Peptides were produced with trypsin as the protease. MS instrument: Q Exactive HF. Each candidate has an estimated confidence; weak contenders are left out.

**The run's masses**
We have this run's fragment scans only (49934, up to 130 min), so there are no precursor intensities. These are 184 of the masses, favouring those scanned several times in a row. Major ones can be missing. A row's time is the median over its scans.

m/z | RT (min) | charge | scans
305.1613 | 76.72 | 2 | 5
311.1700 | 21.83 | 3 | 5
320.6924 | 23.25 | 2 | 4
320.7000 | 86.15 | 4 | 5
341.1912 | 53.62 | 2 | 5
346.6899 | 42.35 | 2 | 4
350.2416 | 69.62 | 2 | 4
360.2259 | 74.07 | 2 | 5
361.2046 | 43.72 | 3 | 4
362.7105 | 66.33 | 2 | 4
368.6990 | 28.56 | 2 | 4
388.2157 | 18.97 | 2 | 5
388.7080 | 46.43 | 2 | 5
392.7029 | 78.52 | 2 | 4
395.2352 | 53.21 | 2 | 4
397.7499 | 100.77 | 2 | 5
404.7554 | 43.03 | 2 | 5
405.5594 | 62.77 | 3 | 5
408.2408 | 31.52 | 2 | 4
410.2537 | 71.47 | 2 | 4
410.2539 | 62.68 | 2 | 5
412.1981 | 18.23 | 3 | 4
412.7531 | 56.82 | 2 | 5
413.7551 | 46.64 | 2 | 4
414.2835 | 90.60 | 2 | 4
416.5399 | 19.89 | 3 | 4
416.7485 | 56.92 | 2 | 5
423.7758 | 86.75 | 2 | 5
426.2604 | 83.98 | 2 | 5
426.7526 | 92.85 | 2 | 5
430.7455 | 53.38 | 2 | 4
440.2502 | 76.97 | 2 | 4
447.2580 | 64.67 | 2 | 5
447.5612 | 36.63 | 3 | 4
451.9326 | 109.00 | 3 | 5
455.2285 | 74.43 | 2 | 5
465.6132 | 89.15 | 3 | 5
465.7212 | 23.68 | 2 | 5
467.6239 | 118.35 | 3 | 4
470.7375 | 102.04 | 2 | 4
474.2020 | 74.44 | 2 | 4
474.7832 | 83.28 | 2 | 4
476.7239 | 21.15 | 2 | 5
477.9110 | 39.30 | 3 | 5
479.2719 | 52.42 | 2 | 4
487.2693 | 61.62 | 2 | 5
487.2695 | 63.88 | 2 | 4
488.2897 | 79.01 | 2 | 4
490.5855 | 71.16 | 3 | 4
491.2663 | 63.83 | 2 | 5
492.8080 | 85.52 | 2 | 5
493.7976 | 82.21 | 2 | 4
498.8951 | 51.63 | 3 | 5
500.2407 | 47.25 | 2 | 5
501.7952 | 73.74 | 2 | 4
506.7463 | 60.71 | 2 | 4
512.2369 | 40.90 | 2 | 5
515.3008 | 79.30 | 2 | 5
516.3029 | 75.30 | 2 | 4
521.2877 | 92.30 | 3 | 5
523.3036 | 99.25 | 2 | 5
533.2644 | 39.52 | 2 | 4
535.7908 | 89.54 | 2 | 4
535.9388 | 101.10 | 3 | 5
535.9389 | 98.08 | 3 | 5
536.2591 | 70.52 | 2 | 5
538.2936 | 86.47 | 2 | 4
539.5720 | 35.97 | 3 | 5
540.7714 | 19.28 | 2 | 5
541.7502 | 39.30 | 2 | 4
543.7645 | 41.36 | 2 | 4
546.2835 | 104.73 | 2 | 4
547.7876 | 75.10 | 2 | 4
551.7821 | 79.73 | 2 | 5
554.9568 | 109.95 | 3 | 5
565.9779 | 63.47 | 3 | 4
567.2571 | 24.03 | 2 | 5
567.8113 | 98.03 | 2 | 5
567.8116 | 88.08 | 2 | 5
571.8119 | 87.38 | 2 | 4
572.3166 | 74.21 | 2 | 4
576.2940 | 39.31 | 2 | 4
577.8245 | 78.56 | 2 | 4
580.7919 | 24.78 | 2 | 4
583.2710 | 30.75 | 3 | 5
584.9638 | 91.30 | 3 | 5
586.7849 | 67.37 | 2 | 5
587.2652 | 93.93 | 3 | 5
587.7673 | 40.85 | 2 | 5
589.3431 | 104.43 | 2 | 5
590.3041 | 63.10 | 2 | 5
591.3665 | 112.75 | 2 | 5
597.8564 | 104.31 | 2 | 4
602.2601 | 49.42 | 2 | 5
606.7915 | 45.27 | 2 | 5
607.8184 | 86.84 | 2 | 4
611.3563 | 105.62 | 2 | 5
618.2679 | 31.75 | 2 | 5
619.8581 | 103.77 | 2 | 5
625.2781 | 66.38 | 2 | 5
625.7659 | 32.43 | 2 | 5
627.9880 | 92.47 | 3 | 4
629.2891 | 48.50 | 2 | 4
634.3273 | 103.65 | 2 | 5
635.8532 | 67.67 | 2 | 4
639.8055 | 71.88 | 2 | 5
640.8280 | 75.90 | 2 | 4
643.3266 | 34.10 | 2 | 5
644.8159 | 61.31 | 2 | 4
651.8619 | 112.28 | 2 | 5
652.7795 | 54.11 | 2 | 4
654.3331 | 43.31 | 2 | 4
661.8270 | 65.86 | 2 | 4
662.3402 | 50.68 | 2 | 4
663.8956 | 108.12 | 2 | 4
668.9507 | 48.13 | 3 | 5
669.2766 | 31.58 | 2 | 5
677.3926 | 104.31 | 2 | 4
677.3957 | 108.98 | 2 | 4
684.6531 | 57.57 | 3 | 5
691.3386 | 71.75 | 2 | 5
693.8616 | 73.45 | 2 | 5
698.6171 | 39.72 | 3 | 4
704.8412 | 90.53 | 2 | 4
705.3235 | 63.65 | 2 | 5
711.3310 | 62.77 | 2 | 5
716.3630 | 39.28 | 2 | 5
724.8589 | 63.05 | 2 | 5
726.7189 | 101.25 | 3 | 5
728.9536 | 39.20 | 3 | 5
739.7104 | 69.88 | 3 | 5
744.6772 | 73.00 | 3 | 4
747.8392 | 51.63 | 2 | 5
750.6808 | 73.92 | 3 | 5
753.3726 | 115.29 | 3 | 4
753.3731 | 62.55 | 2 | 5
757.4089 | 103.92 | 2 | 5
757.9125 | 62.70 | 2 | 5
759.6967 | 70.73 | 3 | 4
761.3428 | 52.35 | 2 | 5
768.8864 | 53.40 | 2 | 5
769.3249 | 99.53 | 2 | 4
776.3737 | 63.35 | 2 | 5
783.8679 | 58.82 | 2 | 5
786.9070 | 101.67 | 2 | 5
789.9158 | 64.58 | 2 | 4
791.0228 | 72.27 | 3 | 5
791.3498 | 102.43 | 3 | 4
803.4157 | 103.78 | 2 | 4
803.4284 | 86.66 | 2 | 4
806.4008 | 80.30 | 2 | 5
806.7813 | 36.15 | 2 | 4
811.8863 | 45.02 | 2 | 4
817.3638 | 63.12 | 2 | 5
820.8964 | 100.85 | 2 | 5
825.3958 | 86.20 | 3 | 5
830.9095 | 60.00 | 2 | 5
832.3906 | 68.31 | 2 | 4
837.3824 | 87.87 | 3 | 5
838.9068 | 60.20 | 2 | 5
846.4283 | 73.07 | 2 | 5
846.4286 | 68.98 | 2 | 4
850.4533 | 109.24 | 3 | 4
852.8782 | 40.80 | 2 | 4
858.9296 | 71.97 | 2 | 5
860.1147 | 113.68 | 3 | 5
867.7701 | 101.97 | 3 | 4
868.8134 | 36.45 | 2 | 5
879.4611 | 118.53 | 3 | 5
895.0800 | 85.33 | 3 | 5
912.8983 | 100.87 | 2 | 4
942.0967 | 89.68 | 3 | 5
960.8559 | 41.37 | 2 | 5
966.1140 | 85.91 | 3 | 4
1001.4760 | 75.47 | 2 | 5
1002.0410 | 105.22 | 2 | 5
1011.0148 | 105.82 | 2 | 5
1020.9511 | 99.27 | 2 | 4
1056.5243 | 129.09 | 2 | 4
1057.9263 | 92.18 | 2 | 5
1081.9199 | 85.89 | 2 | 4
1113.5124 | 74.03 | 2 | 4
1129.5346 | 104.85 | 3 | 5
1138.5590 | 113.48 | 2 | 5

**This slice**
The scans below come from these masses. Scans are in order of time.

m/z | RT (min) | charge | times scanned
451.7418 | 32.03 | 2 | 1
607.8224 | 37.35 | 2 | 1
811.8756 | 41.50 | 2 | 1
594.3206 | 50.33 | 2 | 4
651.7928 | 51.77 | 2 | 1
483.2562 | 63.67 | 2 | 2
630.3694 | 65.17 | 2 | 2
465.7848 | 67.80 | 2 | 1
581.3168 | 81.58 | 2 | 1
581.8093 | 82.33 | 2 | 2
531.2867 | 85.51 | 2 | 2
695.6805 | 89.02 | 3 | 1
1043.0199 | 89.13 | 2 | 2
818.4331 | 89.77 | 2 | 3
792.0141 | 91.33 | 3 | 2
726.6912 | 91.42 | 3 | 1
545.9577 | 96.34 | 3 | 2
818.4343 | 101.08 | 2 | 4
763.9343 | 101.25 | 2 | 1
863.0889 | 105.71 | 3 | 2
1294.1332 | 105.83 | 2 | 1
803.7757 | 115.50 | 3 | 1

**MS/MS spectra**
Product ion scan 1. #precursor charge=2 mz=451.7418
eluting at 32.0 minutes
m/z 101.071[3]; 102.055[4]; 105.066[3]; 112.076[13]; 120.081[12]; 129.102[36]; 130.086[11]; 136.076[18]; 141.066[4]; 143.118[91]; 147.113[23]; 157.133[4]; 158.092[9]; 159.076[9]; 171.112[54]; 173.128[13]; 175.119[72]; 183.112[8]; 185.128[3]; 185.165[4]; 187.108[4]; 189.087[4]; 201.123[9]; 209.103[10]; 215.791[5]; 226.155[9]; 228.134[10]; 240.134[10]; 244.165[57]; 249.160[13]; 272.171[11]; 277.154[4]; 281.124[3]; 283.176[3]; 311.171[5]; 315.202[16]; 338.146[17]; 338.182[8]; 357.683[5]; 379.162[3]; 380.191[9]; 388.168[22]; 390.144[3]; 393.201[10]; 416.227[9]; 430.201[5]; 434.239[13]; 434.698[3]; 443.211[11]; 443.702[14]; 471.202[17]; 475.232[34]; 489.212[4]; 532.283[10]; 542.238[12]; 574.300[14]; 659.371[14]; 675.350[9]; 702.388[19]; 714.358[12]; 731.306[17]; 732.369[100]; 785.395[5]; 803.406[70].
Sequence: VAGTVC(cam)APK - 99%
Peak assignments: 732.369 -> y7; 143.118 -> a2; 803.406 -> y8; 244.165 -> y2; 171.112 -> b2; 129.102 -> y1-18; 475.232 -> y4; 147.113 -> y1; 315.202 -> y3; 574.300 -> y5; 173.128 -> int(TV-28); 714.358 -> y7-18; 130.086 -> y1-17; 393.201 -> y8-18^2; 228.134 -> b3; 201.123 -> int(TV); 675.350 -> y6; 226.155 -> y2-18; 159.076 -> int(GT); 183.112 -> int(TV-18); 338.182 -> y6^2; 357.683 -> y7-18^2; 785.395 -> y8-18; 311.171 -> b4-18; 141.066 -> int(GT-18)

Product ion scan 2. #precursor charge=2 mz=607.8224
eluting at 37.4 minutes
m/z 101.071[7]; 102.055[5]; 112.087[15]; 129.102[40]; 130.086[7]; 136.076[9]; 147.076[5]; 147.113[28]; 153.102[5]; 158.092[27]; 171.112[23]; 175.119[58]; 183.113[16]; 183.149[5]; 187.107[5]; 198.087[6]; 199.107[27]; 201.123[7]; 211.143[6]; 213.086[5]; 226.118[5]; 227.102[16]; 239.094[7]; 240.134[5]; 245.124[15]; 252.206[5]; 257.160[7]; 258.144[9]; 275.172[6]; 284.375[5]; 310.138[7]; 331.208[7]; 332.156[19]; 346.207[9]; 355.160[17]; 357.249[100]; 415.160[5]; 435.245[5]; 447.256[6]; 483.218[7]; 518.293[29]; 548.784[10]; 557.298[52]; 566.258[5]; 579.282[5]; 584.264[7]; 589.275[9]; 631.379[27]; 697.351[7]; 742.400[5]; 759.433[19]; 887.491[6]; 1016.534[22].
Sequence: TPQEQIATAQK - 98%
Peak assignments: 557.298 -> y10^2; 129.102 -> y1-18; 518.293 -> y5; 147.113 -> y1; 631.379 -> y6; 199.107 -> b2; 171.112 -> a2; 1016.534 -> y9; 759.433 -> y7; 355.160 -> int(PQE); 548.784 -> y10-17^2; 258.144 -> y2-17; 346.207 -> y3; 483.218 -> int(PQEQ); 257.160 -> y2-18; 130.086 -> y1-17; 584.264 -> b5; 310.138 -> b3-17; 101.071 -> imm Q; 697.351 -> b6; 275.172 -> y2; 447.256 -> y4; 566.258 -> b5-18; 102.055 -> imm E

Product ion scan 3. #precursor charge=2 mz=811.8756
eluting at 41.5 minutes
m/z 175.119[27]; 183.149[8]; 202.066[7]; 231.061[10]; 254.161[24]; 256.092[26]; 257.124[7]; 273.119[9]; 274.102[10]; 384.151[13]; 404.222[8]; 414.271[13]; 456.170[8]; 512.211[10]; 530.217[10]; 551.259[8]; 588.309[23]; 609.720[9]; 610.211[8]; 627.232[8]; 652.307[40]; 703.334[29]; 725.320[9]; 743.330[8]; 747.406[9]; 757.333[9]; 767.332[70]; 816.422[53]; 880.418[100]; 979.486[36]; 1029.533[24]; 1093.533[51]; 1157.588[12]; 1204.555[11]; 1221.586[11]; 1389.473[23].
Sequence: DGTQQNVIDTM(ox)QTR - 99%
Peak assignments: 880.418 -> y7; 767.332 -> y6; 816.422 -> y7-64; 1093.533 -> y9; 652.307 -> y5; 979.486 -> y8; 703.334 -> y6-64; 175.119 -> y1; 256.092 -> b3-18; 1029.533 -> y9-64; 588.309 -> y5-64; 384.151 -> b4-18; 1157.588 -> y10-64; 1204.555 -> y10-17; 1221.586 -> y10; 530.217 -> b5; 512.211 -> b5-18; 274.102 -> b3; 725.320 -> b7-18; 743.330 -> b7; 627.232 -> b6-17; 551.259 -> y4; 404.222 -> y3; 257.124 -> int(QQ)

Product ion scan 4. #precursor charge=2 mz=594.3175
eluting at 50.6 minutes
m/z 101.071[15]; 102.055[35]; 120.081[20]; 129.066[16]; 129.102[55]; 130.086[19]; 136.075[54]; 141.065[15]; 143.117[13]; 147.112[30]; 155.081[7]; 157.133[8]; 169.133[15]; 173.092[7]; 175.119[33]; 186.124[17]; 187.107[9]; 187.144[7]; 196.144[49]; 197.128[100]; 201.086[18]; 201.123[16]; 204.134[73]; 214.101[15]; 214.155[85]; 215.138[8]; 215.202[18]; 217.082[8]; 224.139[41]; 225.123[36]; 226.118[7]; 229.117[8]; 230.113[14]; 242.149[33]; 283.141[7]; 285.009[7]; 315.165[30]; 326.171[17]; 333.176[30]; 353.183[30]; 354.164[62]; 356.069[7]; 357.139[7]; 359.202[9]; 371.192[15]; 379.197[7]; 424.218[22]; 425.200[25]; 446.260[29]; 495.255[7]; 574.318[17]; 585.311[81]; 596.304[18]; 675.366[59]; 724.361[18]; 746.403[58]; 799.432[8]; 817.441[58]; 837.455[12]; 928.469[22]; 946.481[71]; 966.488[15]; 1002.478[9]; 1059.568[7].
Sequence: QLEAATQLEGK - 99%
Peak assignments: 214.155 -> a2; 585.311 -> precursor-18^2; 204.134 -> y2; 946.481 -> y9; 354.164 -> b3-17; 675.366 -> y6; 746.403 -> y7; 817.441 -> y8; 129.102 -> y1-18; 224.139 -> b2-18; 225.123 -> b2-17; 102.055 -> imm E; 242.149 -> b2; 315.165 -> y3-18; 333.176 -> y3; 353.183 -> b3-18; 147.112 -> y1; 446.260 -> y4; 425.200 -> b4-17; 424.218 -> b4-18; 928.469 -> y9-18; 130.086 -> y1-17; 724.361 -> b7-18; 201.086 -> int(EA); 596.304 -> b6-18; 574.318 -> y5; 186.124 -> y2-18; 101.071 -> a1; 371.192 -> b3; 966.488 -> b9-18; 230.113 -> int(TQ); 187.107 -> y2-17; 799.432 -> y8-18; 1059.568 -> y10; 173.092 -> int(AT); 495.255 -> b5-18; 155.081 -> int(AT-18)

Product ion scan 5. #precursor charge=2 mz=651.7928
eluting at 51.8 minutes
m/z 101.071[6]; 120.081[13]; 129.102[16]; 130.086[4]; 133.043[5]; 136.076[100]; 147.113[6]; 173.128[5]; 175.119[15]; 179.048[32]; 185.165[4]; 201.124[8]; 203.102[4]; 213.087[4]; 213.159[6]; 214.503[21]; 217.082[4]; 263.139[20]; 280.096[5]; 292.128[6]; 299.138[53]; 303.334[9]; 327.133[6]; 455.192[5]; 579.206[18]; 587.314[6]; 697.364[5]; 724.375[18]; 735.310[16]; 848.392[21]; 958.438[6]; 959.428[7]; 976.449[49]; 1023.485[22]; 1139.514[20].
Sequence: YYQLRPSDTC(cam) - 99%
Peak assignments: 136.076 -> imm Y; 299.138 -> a2; 976.449 -> y8; 179.048 -> y1; 1023.485 -> b8; 848.392 -> y7; 1139.514 -> y9; 724.375 -> b5; 579.206 -> y5; 735.310 -> y6; 959.428 -> y8-17; 327.133 -> b2; 292.128 -> int(YQ); 958.438 -> y8-18; 101.071 -> imm Q; 455.192 -> b3; 280.096 -> y2; 133.043 -> imm C(cam); 217.082 -> int(DT)

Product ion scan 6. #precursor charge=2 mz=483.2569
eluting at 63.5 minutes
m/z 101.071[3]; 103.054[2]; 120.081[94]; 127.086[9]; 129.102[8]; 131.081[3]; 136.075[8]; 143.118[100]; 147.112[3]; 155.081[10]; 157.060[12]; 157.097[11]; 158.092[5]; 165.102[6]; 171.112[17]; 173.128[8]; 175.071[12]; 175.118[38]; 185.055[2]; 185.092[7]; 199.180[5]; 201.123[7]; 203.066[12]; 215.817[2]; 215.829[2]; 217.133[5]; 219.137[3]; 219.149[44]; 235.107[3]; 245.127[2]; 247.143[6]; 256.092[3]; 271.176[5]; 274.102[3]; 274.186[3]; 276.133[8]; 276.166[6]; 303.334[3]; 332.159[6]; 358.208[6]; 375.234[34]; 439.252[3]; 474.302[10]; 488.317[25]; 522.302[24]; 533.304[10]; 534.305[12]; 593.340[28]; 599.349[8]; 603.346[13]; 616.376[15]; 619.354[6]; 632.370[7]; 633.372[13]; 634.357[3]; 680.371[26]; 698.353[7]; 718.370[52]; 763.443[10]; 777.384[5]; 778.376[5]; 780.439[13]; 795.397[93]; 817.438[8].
Sequence: SDFQLVTR - 99%
Peak assignments: 120.081 -> imm F; 175.118 -> y1; 375.234 -> y3; 488.317 -> y4; 616.376 -> y5; 203.066 -> b2; 175.071 -> a2; 763.443 -> y6; 599.349 -> y5-17; 358.208 -> y3-17; 276.166 -> y2; 158.092 -> y1-17; 101.071 -> imm Q; 185.055 -> b2-18

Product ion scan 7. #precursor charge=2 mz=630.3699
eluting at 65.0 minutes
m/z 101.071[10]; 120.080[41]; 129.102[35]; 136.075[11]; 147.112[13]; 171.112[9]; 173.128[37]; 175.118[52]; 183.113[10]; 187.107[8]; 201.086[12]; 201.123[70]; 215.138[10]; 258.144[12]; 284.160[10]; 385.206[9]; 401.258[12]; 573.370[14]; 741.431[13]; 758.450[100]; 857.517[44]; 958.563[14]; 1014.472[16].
Sequence: ISTTVGQSVIVR - 99%
Peak assignments: 758.450 -> y7; 201.123 -> b2; 175.118 -> y1; 857.517 -> y8; 173.128 -> a2; 958.563 -> y9; 573.370 -> y5; 258.144 -> int(TVG); 183.113 -> b2-18; 284.160 -> b3-18; 101.071 -> imm Q; 385.206 -> b4-18; 187.107 -> int(SV)

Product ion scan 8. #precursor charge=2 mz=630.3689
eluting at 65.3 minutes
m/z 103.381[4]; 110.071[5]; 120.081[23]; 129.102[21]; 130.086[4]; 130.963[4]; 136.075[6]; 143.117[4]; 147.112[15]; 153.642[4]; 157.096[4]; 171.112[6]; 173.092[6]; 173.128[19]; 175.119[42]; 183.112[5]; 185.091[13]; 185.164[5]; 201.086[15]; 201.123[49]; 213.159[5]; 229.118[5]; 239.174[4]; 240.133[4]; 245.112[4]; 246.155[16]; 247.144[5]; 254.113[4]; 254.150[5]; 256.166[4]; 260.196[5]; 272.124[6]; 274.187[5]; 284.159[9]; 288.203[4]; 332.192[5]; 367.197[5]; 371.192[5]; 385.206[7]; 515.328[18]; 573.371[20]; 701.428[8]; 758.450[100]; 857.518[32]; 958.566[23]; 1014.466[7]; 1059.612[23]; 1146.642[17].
The same precursor as scan 7 and at about the same time. Shared peaks include scan 7's b2, y1, y5, y7, y8 and y9.
Sequence: ISTTVGQSVIVR - 99%
Peak assignments: 758.450 -> y7; 201.123 -> b2; 175.119 -> y1; 857.518 -> y8; 958.566 -> y9; 1059.612 -> y10; 129.102 -> int(VG-28); 573.371 -> y5; 173.128 -> a2; 1146.642 -> y11; 284.159 -> b3-18; 701.428 -> y6; 385.206 -> b4-18; 185.164 -> int(VI-28); 183.112 -> b2-18; 213.159 -> int(VI); 274.187 -> y2; 157.096 -> int(VG)

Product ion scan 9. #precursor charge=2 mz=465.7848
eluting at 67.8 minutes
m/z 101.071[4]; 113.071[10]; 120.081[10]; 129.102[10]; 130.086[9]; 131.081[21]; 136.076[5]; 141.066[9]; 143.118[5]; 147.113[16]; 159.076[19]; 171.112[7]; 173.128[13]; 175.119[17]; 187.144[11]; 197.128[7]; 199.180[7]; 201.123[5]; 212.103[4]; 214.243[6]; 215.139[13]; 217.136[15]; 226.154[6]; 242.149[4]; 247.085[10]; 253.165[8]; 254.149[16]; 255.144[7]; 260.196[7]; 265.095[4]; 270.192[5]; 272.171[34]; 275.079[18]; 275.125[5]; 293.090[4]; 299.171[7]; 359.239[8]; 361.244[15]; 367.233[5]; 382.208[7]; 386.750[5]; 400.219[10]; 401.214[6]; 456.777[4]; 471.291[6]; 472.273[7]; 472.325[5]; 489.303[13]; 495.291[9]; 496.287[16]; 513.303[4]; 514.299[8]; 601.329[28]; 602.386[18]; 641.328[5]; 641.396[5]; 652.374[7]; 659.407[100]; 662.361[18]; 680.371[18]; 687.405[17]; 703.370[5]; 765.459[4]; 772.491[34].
Sequence: GTLGLQTLK - 99%
Peak assignments: 659.407 -> y6; 772.491 -> y7; 131.081 -> a2; 159.076 -> b2; 602.386 -> y5; 254.149 -> b3-18; 147.113 -> y1; 361.244 -> y3; 215.139 -> int(TL); 489.303 -> y4; 187.144 -> int(TL-28); 129.102 -> y1-18; 400.219 -> int(GLQT); 141.066 -> b2-18; 130.086 -> y1-17; 260.196 -> y2; 472.273 -> y4-17; 299.171 -> int(GLQ); 171.112 -> int(LG); 197.128 -> int(TL-18); 471.291 -> y4-18; 143.118 -> int(LG-28); 386.750 -> y7^2; 641.396 -> y6-18; 456.777 -> precursor-18^2; 101.071 -> imm Q; 242.149 -> int(LQ)

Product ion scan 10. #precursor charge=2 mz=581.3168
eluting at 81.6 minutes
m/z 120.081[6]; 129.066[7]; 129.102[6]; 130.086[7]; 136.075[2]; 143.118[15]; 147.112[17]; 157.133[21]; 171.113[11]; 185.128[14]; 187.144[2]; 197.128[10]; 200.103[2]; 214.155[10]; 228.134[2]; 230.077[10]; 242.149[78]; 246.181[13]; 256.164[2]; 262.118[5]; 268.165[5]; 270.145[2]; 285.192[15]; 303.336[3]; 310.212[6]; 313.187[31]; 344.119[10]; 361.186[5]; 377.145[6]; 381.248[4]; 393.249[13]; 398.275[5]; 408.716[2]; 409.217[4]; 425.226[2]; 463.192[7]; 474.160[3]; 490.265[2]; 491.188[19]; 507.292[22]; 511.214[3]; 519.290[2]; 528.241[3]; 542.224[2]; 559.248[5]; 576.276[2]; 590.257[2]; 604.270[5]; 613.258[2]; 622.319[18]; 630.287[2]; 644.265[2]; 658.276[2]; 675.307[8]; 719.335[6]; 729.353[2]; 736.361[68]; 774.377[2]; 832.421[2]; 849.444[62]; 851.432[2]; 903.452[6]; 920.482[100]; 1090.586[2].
Sequence: AGIALNDNFVK - 99%
Peak assignments: 920.482 -> y8; 242.149 -> b3; 736.361 -> y6; 849.444 -> y7; 313.187 -> b4; 507.292 -> y4; 157.133 -> int(IA-28); 491.188 -> int(NDNF); 622.319 -> y5; 147.112 -> y1; 285.192 -> a4; 143.118 -> int(GI-28); 185.128 -> int(IA); 393.249 -> y3; 246.181 -> y2; 171.113 -> int(GI); 344.119 -> int(NDN); 214.155 -> a3; 230.077 -> int(ND); 130.086 -> y1-17; 129.066 -> b2; 903.452 -> y8-17; 377.145 -> int(DNF); 120.081 -> imm F; 719.335 -> y6-17; 129.102 -> y1-18; 262.118 -> int(NF); 361.186 -> int(NFV); 832.421 -> y7-17; 228.134 -> int(LN); 490.265 -> y4-17; 1090.586 -> y10; 425.226 -> y7^2

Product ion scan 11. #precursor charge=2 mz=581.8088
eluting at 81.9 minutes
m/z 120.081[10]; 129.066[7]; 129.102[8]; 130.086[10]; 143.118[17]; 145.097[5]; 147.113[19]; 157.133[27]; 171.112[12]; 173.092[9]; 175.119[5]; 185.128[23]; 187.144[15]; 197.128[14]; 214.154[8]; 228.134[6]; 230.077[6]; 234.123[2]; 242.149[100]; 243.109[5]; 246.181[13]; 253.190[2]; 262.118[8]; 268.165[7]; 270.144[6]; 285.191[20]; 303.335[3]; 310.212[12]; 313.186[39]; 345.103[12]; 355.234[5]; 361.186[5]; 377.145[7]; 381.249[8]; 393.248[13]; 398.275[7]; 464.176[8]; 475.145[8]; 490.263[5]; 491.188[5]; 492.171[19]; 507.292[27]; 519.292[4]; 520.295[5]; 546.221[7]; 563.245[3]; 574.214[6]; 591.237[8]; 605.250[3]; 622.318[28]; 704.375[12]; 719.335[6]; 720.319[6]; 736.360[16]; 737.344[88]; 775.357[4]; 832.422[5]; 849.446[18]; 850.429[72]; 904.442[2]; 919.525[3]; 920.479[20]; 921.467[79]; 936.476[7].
Against scan 10, this peptide measures about 0.98 Da heavier. Shared peaks include scan 10's b2, b3, b4, y1, y2, y3, y4 and y5. Shifted by that mass: that scan's y6 to 737.344, y7 to 850.429, y8 to 921.467.
Sequence: AGIALN(deam)DNFVK - 99%
Peak assignments: 242.149 -> b3; 737.344 -> y6; 921.467 -> y8; 850.429 -> y7; 313.186 -> b4; 622.318 -> y5; 157.133 -> int(IA-28); 507.292 -> y4; 185.128 -> int(IA); 285.191 -> a4; 147.113 -> y1; 492.171 -> int(N(deam)DNF); 143.118 -> int(GI-28); 246.181 -> y2; 393.248 -> y3; 171.112 -> int(GI); 345.103 -> int(N(deam)DN); 130.086 -> y1-17; 120.081 -> imm F; 129.102 -> y1-18; 262.118 -> int(NF); 214.154 -> a3; 129.066 -> b2; 377.145 -> int(DNF); 720.319 -> y6-17; 719.335 -> y6-18; 230.077 -> int(DN); 832.422 -> y7-18; 361.186 -> int(NFV); 355.234 -> int(GIAL); 490.263 -> y4-17; 904.442 -> y8-17; 234.123 -> int(NF-28)

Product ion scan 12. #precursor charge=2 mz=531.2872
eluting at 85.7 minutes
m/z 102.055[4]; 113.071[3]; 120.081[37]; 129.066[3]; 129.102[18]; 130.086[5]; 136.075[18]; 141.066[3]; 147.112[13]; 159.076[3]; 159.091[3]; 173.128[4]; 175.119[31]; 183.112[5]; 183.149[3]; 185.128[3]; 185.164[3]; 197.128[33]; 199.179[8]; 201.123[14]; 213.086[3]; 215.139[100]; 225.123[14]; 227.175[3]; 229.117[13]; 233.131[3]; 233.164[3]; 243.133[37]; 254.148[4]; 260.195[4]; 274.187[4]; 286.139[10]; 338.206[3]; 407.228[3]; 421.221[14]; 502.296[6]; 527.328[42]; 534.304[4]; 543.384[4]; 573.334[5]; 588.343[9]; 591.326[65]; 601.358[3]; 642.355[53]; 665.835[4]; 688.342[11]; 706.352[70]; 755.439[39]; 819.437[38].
Sequence: ELLDGLM(ox)VR - 99%
Peak assignments: 215.139 -> a2; 706.352 -> y6; 591.326 -> y5; 642.355 -> y6-64; 527.328 -> y5-64; 755.439 -> y7-64; 819.437 -> y7; 243.133 -> b2; 175.119 -> y1; 201.123 -> int(LD-28); 421.221 -> y3; 225.123 -> b2-18; 229.117 -> int(LD); 688.342 -> y6-18; 286.139 -> int(LDG); 199.179 -> int(LL-28); 274.187 -> y2; 534.304 -> y4; 102.055 -> a1; 338.206 -> b3-18; 227.175 -> int(LL)

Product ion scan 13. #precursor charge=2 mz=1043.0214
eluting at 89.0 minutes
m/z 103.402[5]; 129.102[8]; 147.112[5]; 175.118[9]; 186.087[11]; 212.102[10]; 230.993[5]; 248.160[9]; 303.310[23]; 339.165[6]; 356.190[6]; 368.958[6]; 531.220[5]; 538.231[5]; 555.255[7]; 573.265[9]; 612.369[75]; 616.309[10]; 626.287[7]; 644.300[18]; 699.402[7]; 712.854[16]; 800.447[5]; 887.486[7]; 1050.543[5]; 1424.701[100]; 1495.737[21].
Sequence: ANIGSFAPGGYYSTSPPAVTK - 99%
Peak assignments: 1424.701 -> y14; 612.369 -> y6; 1495.737 -> y15; 644.300 -> b7-17; 712.854 -> y14^2; 186.087 -> b2; 212.102 -> int(PGG); 573.265 -> b6-17; 248.160 -> y2; 129.102 -> y1-18; 699.402 -> y7; 887.486 -> y9; 356.190 -> b4; 339.165 -> b4-17; 538.231 -> int(PGGYY); 800.447 -> y8; 147.112 -> y1; 1050.543 -> y10

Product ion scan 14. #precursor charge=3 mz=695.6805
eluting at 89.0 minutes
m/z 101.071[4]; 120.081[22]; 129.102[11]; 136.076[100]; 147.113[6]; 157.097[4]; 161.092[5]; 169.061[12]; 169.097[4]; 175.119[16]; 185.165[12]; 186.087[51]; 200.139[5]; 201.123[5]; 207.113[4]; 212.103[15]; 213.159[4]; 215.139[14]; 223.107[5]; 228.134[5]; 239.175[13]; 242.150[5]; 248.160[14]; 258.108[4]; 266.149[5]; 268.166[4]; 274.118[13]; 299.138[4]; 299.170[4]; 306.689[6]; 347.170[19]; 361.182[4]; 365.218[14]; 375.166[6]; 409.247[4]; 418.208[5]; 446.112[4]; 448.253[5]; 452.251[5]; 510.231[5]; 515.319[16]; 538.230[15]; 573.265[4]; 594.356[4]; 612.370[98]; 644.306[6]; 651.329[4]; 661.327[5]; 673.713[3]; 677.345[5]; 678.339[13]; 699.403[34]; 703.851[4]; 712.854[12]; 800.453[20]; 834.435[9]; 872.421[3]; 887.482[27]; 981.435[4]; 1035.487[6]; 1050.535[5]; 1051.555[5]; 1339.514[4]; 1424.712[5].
Same neutral mass as scan 13, at another charge and at about the same time. The peaks in common include that scan's y2, y6, y7, y8, y9, y10, y14 and y14^2.
Sequence: ANIGSFAPGGYYSTSPPAVTK - 99%
Peak assignments: 136.076 -> imm Y; 612.370 -> y6; 186.087 -> b2; 699.403 -> y7; 887.482 -> y9; 120.081 -> imm F; 800.453 -> y8; 515.319 -> y5; 212.103 -> int(PGG); 538.230 -> int(PGGYY); 365.218 -> int(PPAV); 248.160 -> y2; 712.854 -> y14^2; 169.061 -> b2-17; 129.102 -> y1-18; 306.689 -> y6^2; 1035.487 -> b11; 644.306 -> b7-17; 375.166 -> int(PGGY); 147.113 -> y1; 1424.712 -> y14; 266.149 -> int(PPA); 661.327 -> b7; 200.139 -> int(NI-28); 228.134 -> int(NI); 1050.535 -> y10; 201.123 -> y4-17^2; 573.265 -> b6-17; 268.166 -> int(PAV); 299.170 -> b3; 169.097 -> int(AP); 594.356 -> y6-18; 703.851 -> y14-18^2; 872.421 -> b10

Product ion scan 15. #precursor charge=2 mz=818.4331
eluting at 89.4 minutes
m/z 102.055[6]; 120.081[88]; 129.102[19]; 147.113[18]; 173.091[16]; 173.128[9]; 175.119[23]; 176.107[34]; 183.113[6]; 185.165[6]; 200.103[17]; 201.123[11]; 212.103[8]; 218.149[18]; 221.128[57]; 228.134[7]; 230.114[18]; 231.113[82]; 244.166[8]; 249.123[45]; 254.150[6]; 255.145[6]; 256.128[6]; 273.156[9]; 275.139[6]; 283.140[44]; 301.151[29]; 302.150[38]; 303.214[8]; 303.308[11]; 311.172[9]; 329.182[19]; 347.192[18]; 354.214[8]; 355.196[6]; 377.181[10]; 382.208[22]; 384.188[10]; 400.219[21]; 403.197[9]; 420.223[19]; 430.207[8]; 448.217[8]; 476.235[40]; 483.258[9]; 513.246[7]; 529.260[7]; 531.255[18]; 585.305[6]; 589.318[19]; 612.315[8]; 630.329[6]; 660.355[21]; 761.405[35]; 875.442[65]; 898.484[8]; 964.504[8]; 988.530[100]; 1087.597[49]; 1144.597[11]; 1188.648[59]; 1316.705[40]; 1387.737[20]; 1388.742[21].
Sequence: FTAGATVINTAIEEAK - 99%
Peak assignments: 988.530 -> y9; 120.081 -> imm F; 231.113 -> b2-18; 875.442 -> y8; 1188.648 -> y11; 221.128 -> a2; 1087.597 -> y10; 249.123 -> b2; 476.235 -> y4; 1316.705 -> y13; 302.150 -> b3-18; 301.151 -> int(TAGA); 660.355 -> y6; 400.219 -> int(INTA); 1388.742 -> y14 isotope; 1387.737 -> y14; 589.318 -> y5; 329.182 -> y3-18; 129.102 -> y1-18; 420.223 -> a5; 218.149 -> y2; 147.113 -> y1; 531.255 -> b6-18; 230.114 -> int(TAG); 347.192 -> y3; 200.103 -> int(AGA); 173.091 -> int(TA); 201.123 -> y2-17; 377.181 -> b4; 212.103 -> int(TAG-18); 430.207 -> b5-18; 448.217 -> b5; 228.134 -> int(IN); 630.329 -> b7-18; 102.055 -> imm E

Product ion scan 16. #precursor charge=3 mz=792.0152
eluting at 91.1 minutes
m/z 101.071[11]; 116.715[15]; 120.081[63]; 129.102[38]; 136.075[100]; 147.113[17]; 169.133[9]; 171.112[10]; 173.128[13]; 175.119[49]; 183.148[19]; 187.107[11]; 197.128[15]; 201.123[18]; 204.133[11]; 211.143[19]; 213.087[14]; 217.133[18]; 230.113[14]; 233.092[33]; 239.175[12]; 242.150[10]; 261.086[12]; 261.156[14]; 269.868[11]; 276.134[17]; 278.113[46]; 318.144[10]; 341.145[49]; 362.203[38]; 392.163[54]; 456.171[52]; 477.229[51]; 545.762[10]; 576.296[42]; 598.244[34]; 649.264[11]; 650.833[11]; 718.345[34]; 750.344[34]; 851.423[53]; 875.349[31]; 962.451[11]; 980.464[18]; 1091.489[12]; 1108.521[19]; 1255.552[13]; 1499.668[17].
Sequence: YNPDQDAAPFM(ox)QEFQVDTGGK - 99%
Peak assignments: 136.075 -> imm Y; 120.081 -> imm F; 392.163 -> int(PFM(ox)); 851.423 -> y8; 456.171 -> int(PDQD); 477.229 -> y5; 341.145 -> int(PDQ); 278.113 -> b2; 576.296 -> y6; 362.203 -> y4; 129.102 -> y1-18; 598.244 -> int(PDQDAA); 718.345 -> y13-64^2; 750.344 -> y13^2; 875.349 -> b8; 1108.521 -> y10; 980.464 -> y9; 1499.668 -> y13; 276.134 -> int(FQ); 147.113 -> y1; 230.113 -> y5-18^2; 261.156 -> y3; 213.087 -> int(PD); 1255.552 -> y11; 1091.489 -> y10-17; 261.086 -> b2-17; 962.451 -> y9-18; 204.133 -> y2; 101.071 -> imm Q; 187.107 -> y2-17; 649.264 -> int(PFM(ox)QE); 545.762 -> y10-18^2

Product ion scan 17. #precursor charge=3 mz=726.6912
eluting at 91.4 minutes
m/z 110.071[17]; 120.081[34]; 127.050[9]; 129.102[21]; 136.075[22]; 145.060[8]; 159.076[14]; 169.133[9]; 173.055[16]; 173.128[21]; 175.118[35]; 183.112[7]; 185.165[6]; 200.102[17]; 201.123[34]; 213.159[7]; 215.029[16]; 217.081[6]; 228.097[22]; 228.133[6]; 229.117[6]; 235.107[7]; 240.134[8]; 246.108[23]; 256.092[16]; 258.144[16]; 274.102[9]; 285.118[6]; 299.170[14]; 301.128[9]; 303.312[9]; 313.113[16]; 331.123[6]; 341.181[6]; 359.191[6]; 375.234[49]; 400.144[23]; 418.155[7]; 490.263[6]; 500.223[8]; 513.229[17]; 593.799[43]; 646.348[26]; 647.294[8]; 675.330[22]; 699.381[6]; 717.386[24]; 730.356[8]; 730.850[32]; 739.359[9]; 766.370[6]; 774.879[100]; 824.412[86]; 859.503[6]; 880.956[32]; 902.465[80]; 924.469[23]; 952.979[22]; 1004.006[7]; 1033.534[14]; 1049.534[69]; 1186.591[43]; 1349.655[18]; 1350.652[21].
Sequence: GDTGSLVAQYHFGQAGVDSLR - 99%
Peak assignments: 774.879 -> y14^2; 824.412 -> y15^2; 902.465 -> y9; 1049.534 -> y10; 375.234 -> y3; 1186.591 -> y11; 593.799 -> y11^2; 175.118 -> y1; 120.081 -> imm F; 201.123 -> int(SL); 880.956 -> y16^2; 730.850 -> y13-17^2; 646.348 -> y6; 717.386 -> y7; 924.469 -> y17^2; 400.144 -> b5-18; 246.108 -> a3; 136.075 -> imm Y; 675.330 -> y12^2; 952.979 -> y18^2; 1350.652 -> y12 isotope; 173.128 -> int(SL-28); 1349.655 -> y12; 200.102 -> int(AQ); 110.071 -> imm H; 513.229 -> b6-18; 173.055 -> b2; 258.144 -> int(GSL); 313.113 -> b4-18; 256.092 -> b3-18; 299.170 -> int(VAQ); 159.076 -> int(TG); 301.128 -> int(YH); 274.102 -> b3; 739.359 -> y13^2; 240.134 -> int(GSL-18); 500.223 -> int(AQYH); 145.060 -> a2; 730.356 -> y13-18^2; 213.159 -> int(LV); 418.155 -> b5; 183.112 -> int(SL-18); 766.370 -> y14-17^2; 185.165 -> int(LV-28); 699.381 -> y7-18; 331.123 -> b4; 490.263 -> y4; 217.081 -> int(DT); 359.191 -> int(TGSL); 228.133 -> int(AGV)

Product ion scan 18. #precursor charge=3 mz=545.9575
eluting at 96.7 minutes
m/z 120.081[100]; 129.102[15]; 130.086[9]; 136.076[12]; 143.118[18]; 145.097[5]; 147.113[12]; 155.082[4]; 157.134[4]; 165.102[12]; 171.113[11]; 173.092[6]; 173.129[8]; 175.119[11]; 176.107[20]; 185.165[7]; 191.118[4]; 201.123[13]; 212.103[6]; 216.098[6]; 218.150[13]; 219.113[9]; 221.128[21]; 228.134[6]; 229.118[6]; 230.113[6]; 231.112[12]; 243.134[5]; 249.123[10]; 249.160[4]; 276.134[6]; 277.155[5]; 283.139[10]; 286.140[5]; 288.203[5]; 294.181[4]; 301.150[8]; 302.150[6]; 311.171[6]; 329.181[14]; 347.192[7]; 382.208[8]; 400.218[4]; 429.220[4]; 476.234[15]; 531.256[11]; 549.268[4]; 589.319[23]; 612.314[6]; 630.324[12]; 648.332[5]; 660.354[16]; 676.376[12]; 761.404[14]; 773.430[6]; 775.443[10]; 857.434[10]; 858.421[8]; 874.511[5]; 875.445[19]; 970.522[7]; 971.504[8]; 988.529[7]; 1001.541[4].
Same neutral mass as scan 15, at another charge, but 7 min later. Shared peaks include that scan's b2, y1, y2, y3, y4, y5, y6 and y9.
Sequence: FTAGATVINTAIEEAK - 99%
Peak assignments: 120.081 -> imm F; 589.319 -> y5; 221.128 -> a2; 660.354 -> y6; 129.102 -> y1-18; 476.234 -> y4; 329.181 -> y3-18; 218.150 -> y2; 201.123 -> y2-17; 630.324 -> b7-18; 147.113 -> y1; 231.112 -> b2-18; 531.256 -> b6-18; 249.123 -> b2; 857.434 -> y8-18; 130.086 -> y1-17; 971.504 -> y9-17; 301.150 -> int(TAGA); 970.522 -> y9-18; 347.192 -> y3; 988.529 -> y9; 230.113 -> int(TAG); 228.134 -> int(IN); 302.150 -> b3-18; 216.098 -> int(NT); 212.103 -> int(TAG-18); 173.092 -> int(TA); 145.097 -> int(TA-28); 648.332 -> b7; 243.134 -> int(IE); 549.268 -> b6; 155.082 -> int(TA-18); 400.218 -> int(INTA); 429.220 -> y8-18^2

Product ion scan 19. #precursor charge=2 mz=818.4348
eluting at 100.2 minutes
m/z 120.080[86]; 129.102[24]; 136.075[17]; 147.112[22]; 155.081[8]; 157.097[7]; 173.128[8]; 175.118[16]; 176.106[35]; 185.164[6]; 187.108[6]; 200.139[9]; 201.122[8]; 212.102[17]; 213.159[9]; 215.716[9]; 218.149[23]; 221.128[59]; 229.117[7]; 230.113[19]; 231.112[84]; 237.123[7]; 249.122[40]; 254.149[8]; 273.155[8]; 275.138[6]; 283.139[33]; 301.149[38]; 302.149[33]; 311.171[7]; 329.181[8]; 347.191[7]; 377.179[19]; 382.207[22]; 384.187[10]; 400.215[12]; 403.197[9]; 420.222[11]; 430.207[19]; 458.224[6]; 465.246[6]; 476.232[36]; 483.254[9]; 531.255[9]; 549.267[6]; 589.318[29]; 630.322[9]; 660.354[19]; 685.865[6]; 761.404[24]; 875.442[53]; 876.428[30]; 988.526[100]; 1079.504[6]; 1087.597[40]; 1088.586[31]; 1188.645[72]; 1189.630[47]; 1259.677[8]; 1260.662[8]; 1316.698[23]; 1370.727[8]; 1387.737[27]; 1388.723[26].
The same precursor as scan 15, but 11 min later. Shared peaks include that scan's y5, y6, y8, y9, y10, y11, y13 and y14.
Sequence: FTAGATVINTAIEEAK - 99%
Peak assignments: 988.526 -> y9; 120.080 -> imm F; 231.112 -> b2-18; 1188.645 -> y11; 221.128 -> a2; 875.442 -> y8; 1087.597 -> y10; 249.122 -> b2; 301.149 -> int(TAGA); 476.232 -> y4; 302.149 -> b3-18; 589.318 -> y5; 1387.737 -> y14; 761.404 -> y7; 129.102 -> y1-18; 1316.698 -> y13; 218.149 -> y2; 147.112 -> y1; 230.113 -> int(TAG); 430.207 -> b5-18; 660.354 -> y6; 377.179 -> b4; 212.102 -> int(TAG-18); 400.215 -> int(INTA); 531.255 -> b6-18; 200.139 -> y2-18; 213.159 -> int(VI); 630.322 -> b7-18; 1259.677 -> y12; 329.181 -> y3-18; 201.122 -> y2-17; 347.191 -> y3; 185.164 -> int(VI-28); 458.224 -> y4-18; 549.267 -> b6; 685.865 -> y14-17^2

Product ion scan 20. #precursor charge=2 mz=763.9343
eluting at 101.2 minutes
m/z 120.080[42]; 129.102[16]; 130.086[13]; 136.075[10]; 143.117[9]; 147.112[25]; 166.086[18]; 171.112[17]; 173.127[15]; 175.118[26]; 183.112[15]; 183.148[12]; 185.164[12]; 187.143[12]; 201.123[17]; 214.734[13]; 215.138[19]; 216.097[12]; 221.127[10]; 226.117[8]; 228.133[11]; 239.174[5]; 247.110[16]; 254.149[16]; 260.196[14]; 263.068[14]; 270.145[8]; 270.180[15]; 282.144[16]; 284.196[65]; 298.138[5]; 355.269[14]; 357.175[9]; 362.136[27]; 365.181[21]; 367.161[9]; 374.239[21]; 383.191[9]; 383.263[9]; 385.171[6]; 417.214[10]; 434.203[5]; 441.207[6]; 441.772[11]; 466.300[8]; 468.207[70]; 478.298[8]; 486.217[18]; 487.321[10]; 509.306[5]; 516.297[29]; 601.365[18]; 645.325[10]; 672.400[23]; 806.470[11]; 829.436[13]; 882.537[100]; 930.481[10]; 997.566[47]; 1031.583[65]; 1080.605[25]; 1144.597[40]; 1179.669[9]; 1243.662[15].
Sequence: LGIVM(ox)DPIANINIK - 99%
Peak assignments: 882.537 -> y8; 284.196 -> b3; 997.566 -> y9; 1144.597 -> y10; 362.136 -> int(VM(ox)D); 147.112 -> y1; 1080.605 -> y10-64; 672.400 -> y6; 374.239 -> y3; 601.365 -> y5; 171.112 -> b2; 129.102 -> y1-18; 1243.662 -> y11; 270.180 -> int(GIV); 260.196 -> y2; 355.269 -> a4; 130.086 -> y1-17; 441.772 -> y8^2; 487.321 -> y4; 645.325 -> b6; 417.214 -> int(GIVM(ox)); 1179.669 -> y11-64; 383.263 -> b4; 143.117 -> a2; 466.300 -> b5-64; 509.306 -> int(PIANI)

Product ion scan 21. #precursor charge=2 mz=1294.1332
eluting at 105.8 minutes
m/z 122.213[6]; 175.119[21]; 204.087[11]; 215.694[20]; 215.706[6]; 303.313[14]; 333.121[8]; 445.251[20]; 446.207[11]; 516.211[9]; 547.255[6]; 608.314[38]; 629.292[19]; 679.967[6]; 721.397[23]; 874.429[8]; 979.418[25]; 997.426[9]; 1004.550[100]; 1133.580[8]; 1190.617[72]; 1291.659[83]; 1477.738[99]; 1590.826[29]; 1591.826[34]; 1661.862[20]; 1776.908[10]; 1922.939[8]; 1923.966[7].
Sequence: EYASTIM(ox)NAIWTGEPSVIYGNVR - 99%
Peak assignments: 1004.550 -> y9; 1477.738 -> y13; 1291.659 -> y12; 1190.617 -> y11; 608.314 -> y5; 1591.826 -> y14 isotope; 1590.826 -> y14; 979.418 -> b9-18; 721.397 -> y6; 175.119 -> y1; 445.251 -> y4; 1661.862 -> y15; 446.207 -> int(IM(ox)NA); 997.426 -> b9; 1922.939 -> y17; 333.121 -> int(M(ox)NA)

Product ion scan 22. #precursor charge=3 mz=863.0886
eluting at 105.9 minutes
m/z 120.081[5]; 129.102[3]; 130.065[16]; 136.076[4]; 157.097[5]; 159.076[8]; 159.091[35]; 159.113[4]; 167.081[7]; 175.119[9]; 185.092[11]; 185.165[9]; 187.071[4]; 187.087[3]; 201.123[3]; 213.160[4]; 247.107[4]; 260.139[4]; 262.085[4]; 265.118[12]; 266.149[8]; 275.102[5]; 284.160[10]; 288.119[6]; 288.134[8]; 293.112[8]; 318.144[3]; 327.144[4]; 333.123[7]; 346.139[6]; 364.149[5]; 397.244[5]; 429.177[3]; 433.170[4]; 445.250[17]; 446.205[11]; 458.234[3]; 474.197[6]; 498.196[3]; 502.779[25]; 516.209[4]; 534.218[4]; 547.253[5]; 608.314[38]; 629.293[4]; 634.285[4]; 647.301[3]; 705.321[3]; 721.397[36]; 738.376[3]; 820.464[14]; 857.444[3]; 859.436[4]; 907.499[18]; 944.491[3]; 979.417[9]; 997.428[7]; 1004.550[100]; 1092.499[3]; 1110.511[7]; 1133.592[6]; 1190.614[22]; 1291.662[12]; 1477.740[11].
Same neutral mass as scan 21, in a different charge state and at about the same time. Shared peaks include scan 21's y1, y4, y5, y6, y9, y11, y12 and y13.
Sequence: EYASTIM(ox)NAIWTGEPSVIYGNVR - 99%
Peak assignments: 1004.550 -> y9; 608.314 -> y5; 721.397 -> y6; 159.091 -> imm W; 502.779 -> y9^2; 1190.614 -> y11; 907.499 -> y8; 445.250 -> y4; 820.464 -> y7; 265.118 -> a2; 1291.662 -> y12; 1477.740 -> y13; 446.205 -> int(IM(ox)NA); 185.092 -> int(PS); 284.160 -> int(PSV); 979.417 -> b9-18; 175.119 -> y1; 185.165 -> int(VI-28); 266.149 -> int(PSV-18); 293.112 -> b2; 159.076 -> int(AS); 288.134 -> int(WT); 997.428 -> b9; 333.123 -> int(M(ox)NA); 167.081 -> int(PS-18); 1110.511 -> b10; 1133.592 -> y10; 346.139 -> b3-18; 474.197 -> int(WTGE); 288.119 -> int(TGE); 157.097 -> int(PS-28); 397.244 -> int(PSVI); 275.102 -> b2-18; 364.149 -> b3; 262.085 -> int(M(ox)N); 187.071 -> int(GE); 213.160 -> int(VI); 260.139 -> int(WT-28); 534.218 -> b5-18; 136.076 -> imm Y; 433.170 -> b4-18; 647.301 -> b6-18; 1092.499 -> b10-18

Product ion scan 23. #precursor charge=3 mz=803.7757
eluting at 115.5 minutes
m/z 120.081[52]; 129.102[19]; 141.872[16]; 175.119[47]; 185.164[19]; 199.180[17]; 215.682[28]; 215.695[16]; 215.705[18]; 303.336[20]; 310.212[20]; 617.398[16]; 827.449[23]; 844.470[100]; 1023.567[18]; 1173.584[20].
Sequence: LLAEETGLPVLVAEEPLTC(cam)VVR with an M+1 precursor - 60%; alternatively anything else - 40%
Peak assignments: 844.470 -> y7; 175.119 -> y1; 827.449 -> b8; 1173.584 -> y10; 310.212 -> int(LPV); 1023.567 -> b10; 199.180 -> a2

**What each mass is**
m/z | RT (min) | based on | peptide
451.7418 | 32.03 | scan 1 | VAGTVC(cam)APK
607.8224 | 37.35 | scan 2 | TPQEQIATAQK
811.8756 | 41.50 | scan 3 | DGTQQNVIDTM(ox)QTR
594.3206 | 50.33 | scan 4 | QLEAATQLEGK
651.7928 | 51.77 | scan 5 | YYQLRPSDTC(cam)
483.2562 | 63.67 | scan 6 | SDFQLVTR
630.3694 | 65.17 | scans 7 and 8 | ISTTVGQSVIVR
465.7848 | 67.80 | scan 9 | GTLGLQTLK
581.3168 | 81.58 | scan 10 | AGIALNDNFVK
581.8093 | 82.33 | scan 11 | AGIALN(deam)DNFVK
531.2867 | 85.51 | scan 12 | ELLDGLM(ox)VR
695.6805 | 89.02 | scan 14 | ANIGSFAPGGYYSTSPPAVTK
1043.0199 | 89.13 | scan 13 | ANIGSFAPGGYYSTSPPAVTK
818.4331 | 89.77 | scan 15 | FTAGATVINTAIEEAK
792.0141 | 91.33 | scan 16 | YNPDQDAAPFM(ox)QEFQVDTGGK
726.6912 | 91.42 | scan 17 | GDTGSLVAQYHFGQAGVDSLR
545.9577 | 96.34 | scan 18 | FTAGATVINTAIEEAK
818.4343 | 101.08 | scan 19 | FTAGATVINTAIEEAK
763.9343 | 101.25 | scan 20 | LGIVM(ox)DPIANINIK
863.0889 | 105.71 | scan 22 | EYASTIM(ox)NAIWTGEPSVIYGNVR
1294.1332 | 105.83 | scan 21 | EYASTIM(ox)NAIWTGEPSVIYGNVR
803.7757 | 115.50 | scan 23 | LLAEETGLPVLVAEEPLTC(cam)VVR with an M+1 precursor (uncertain)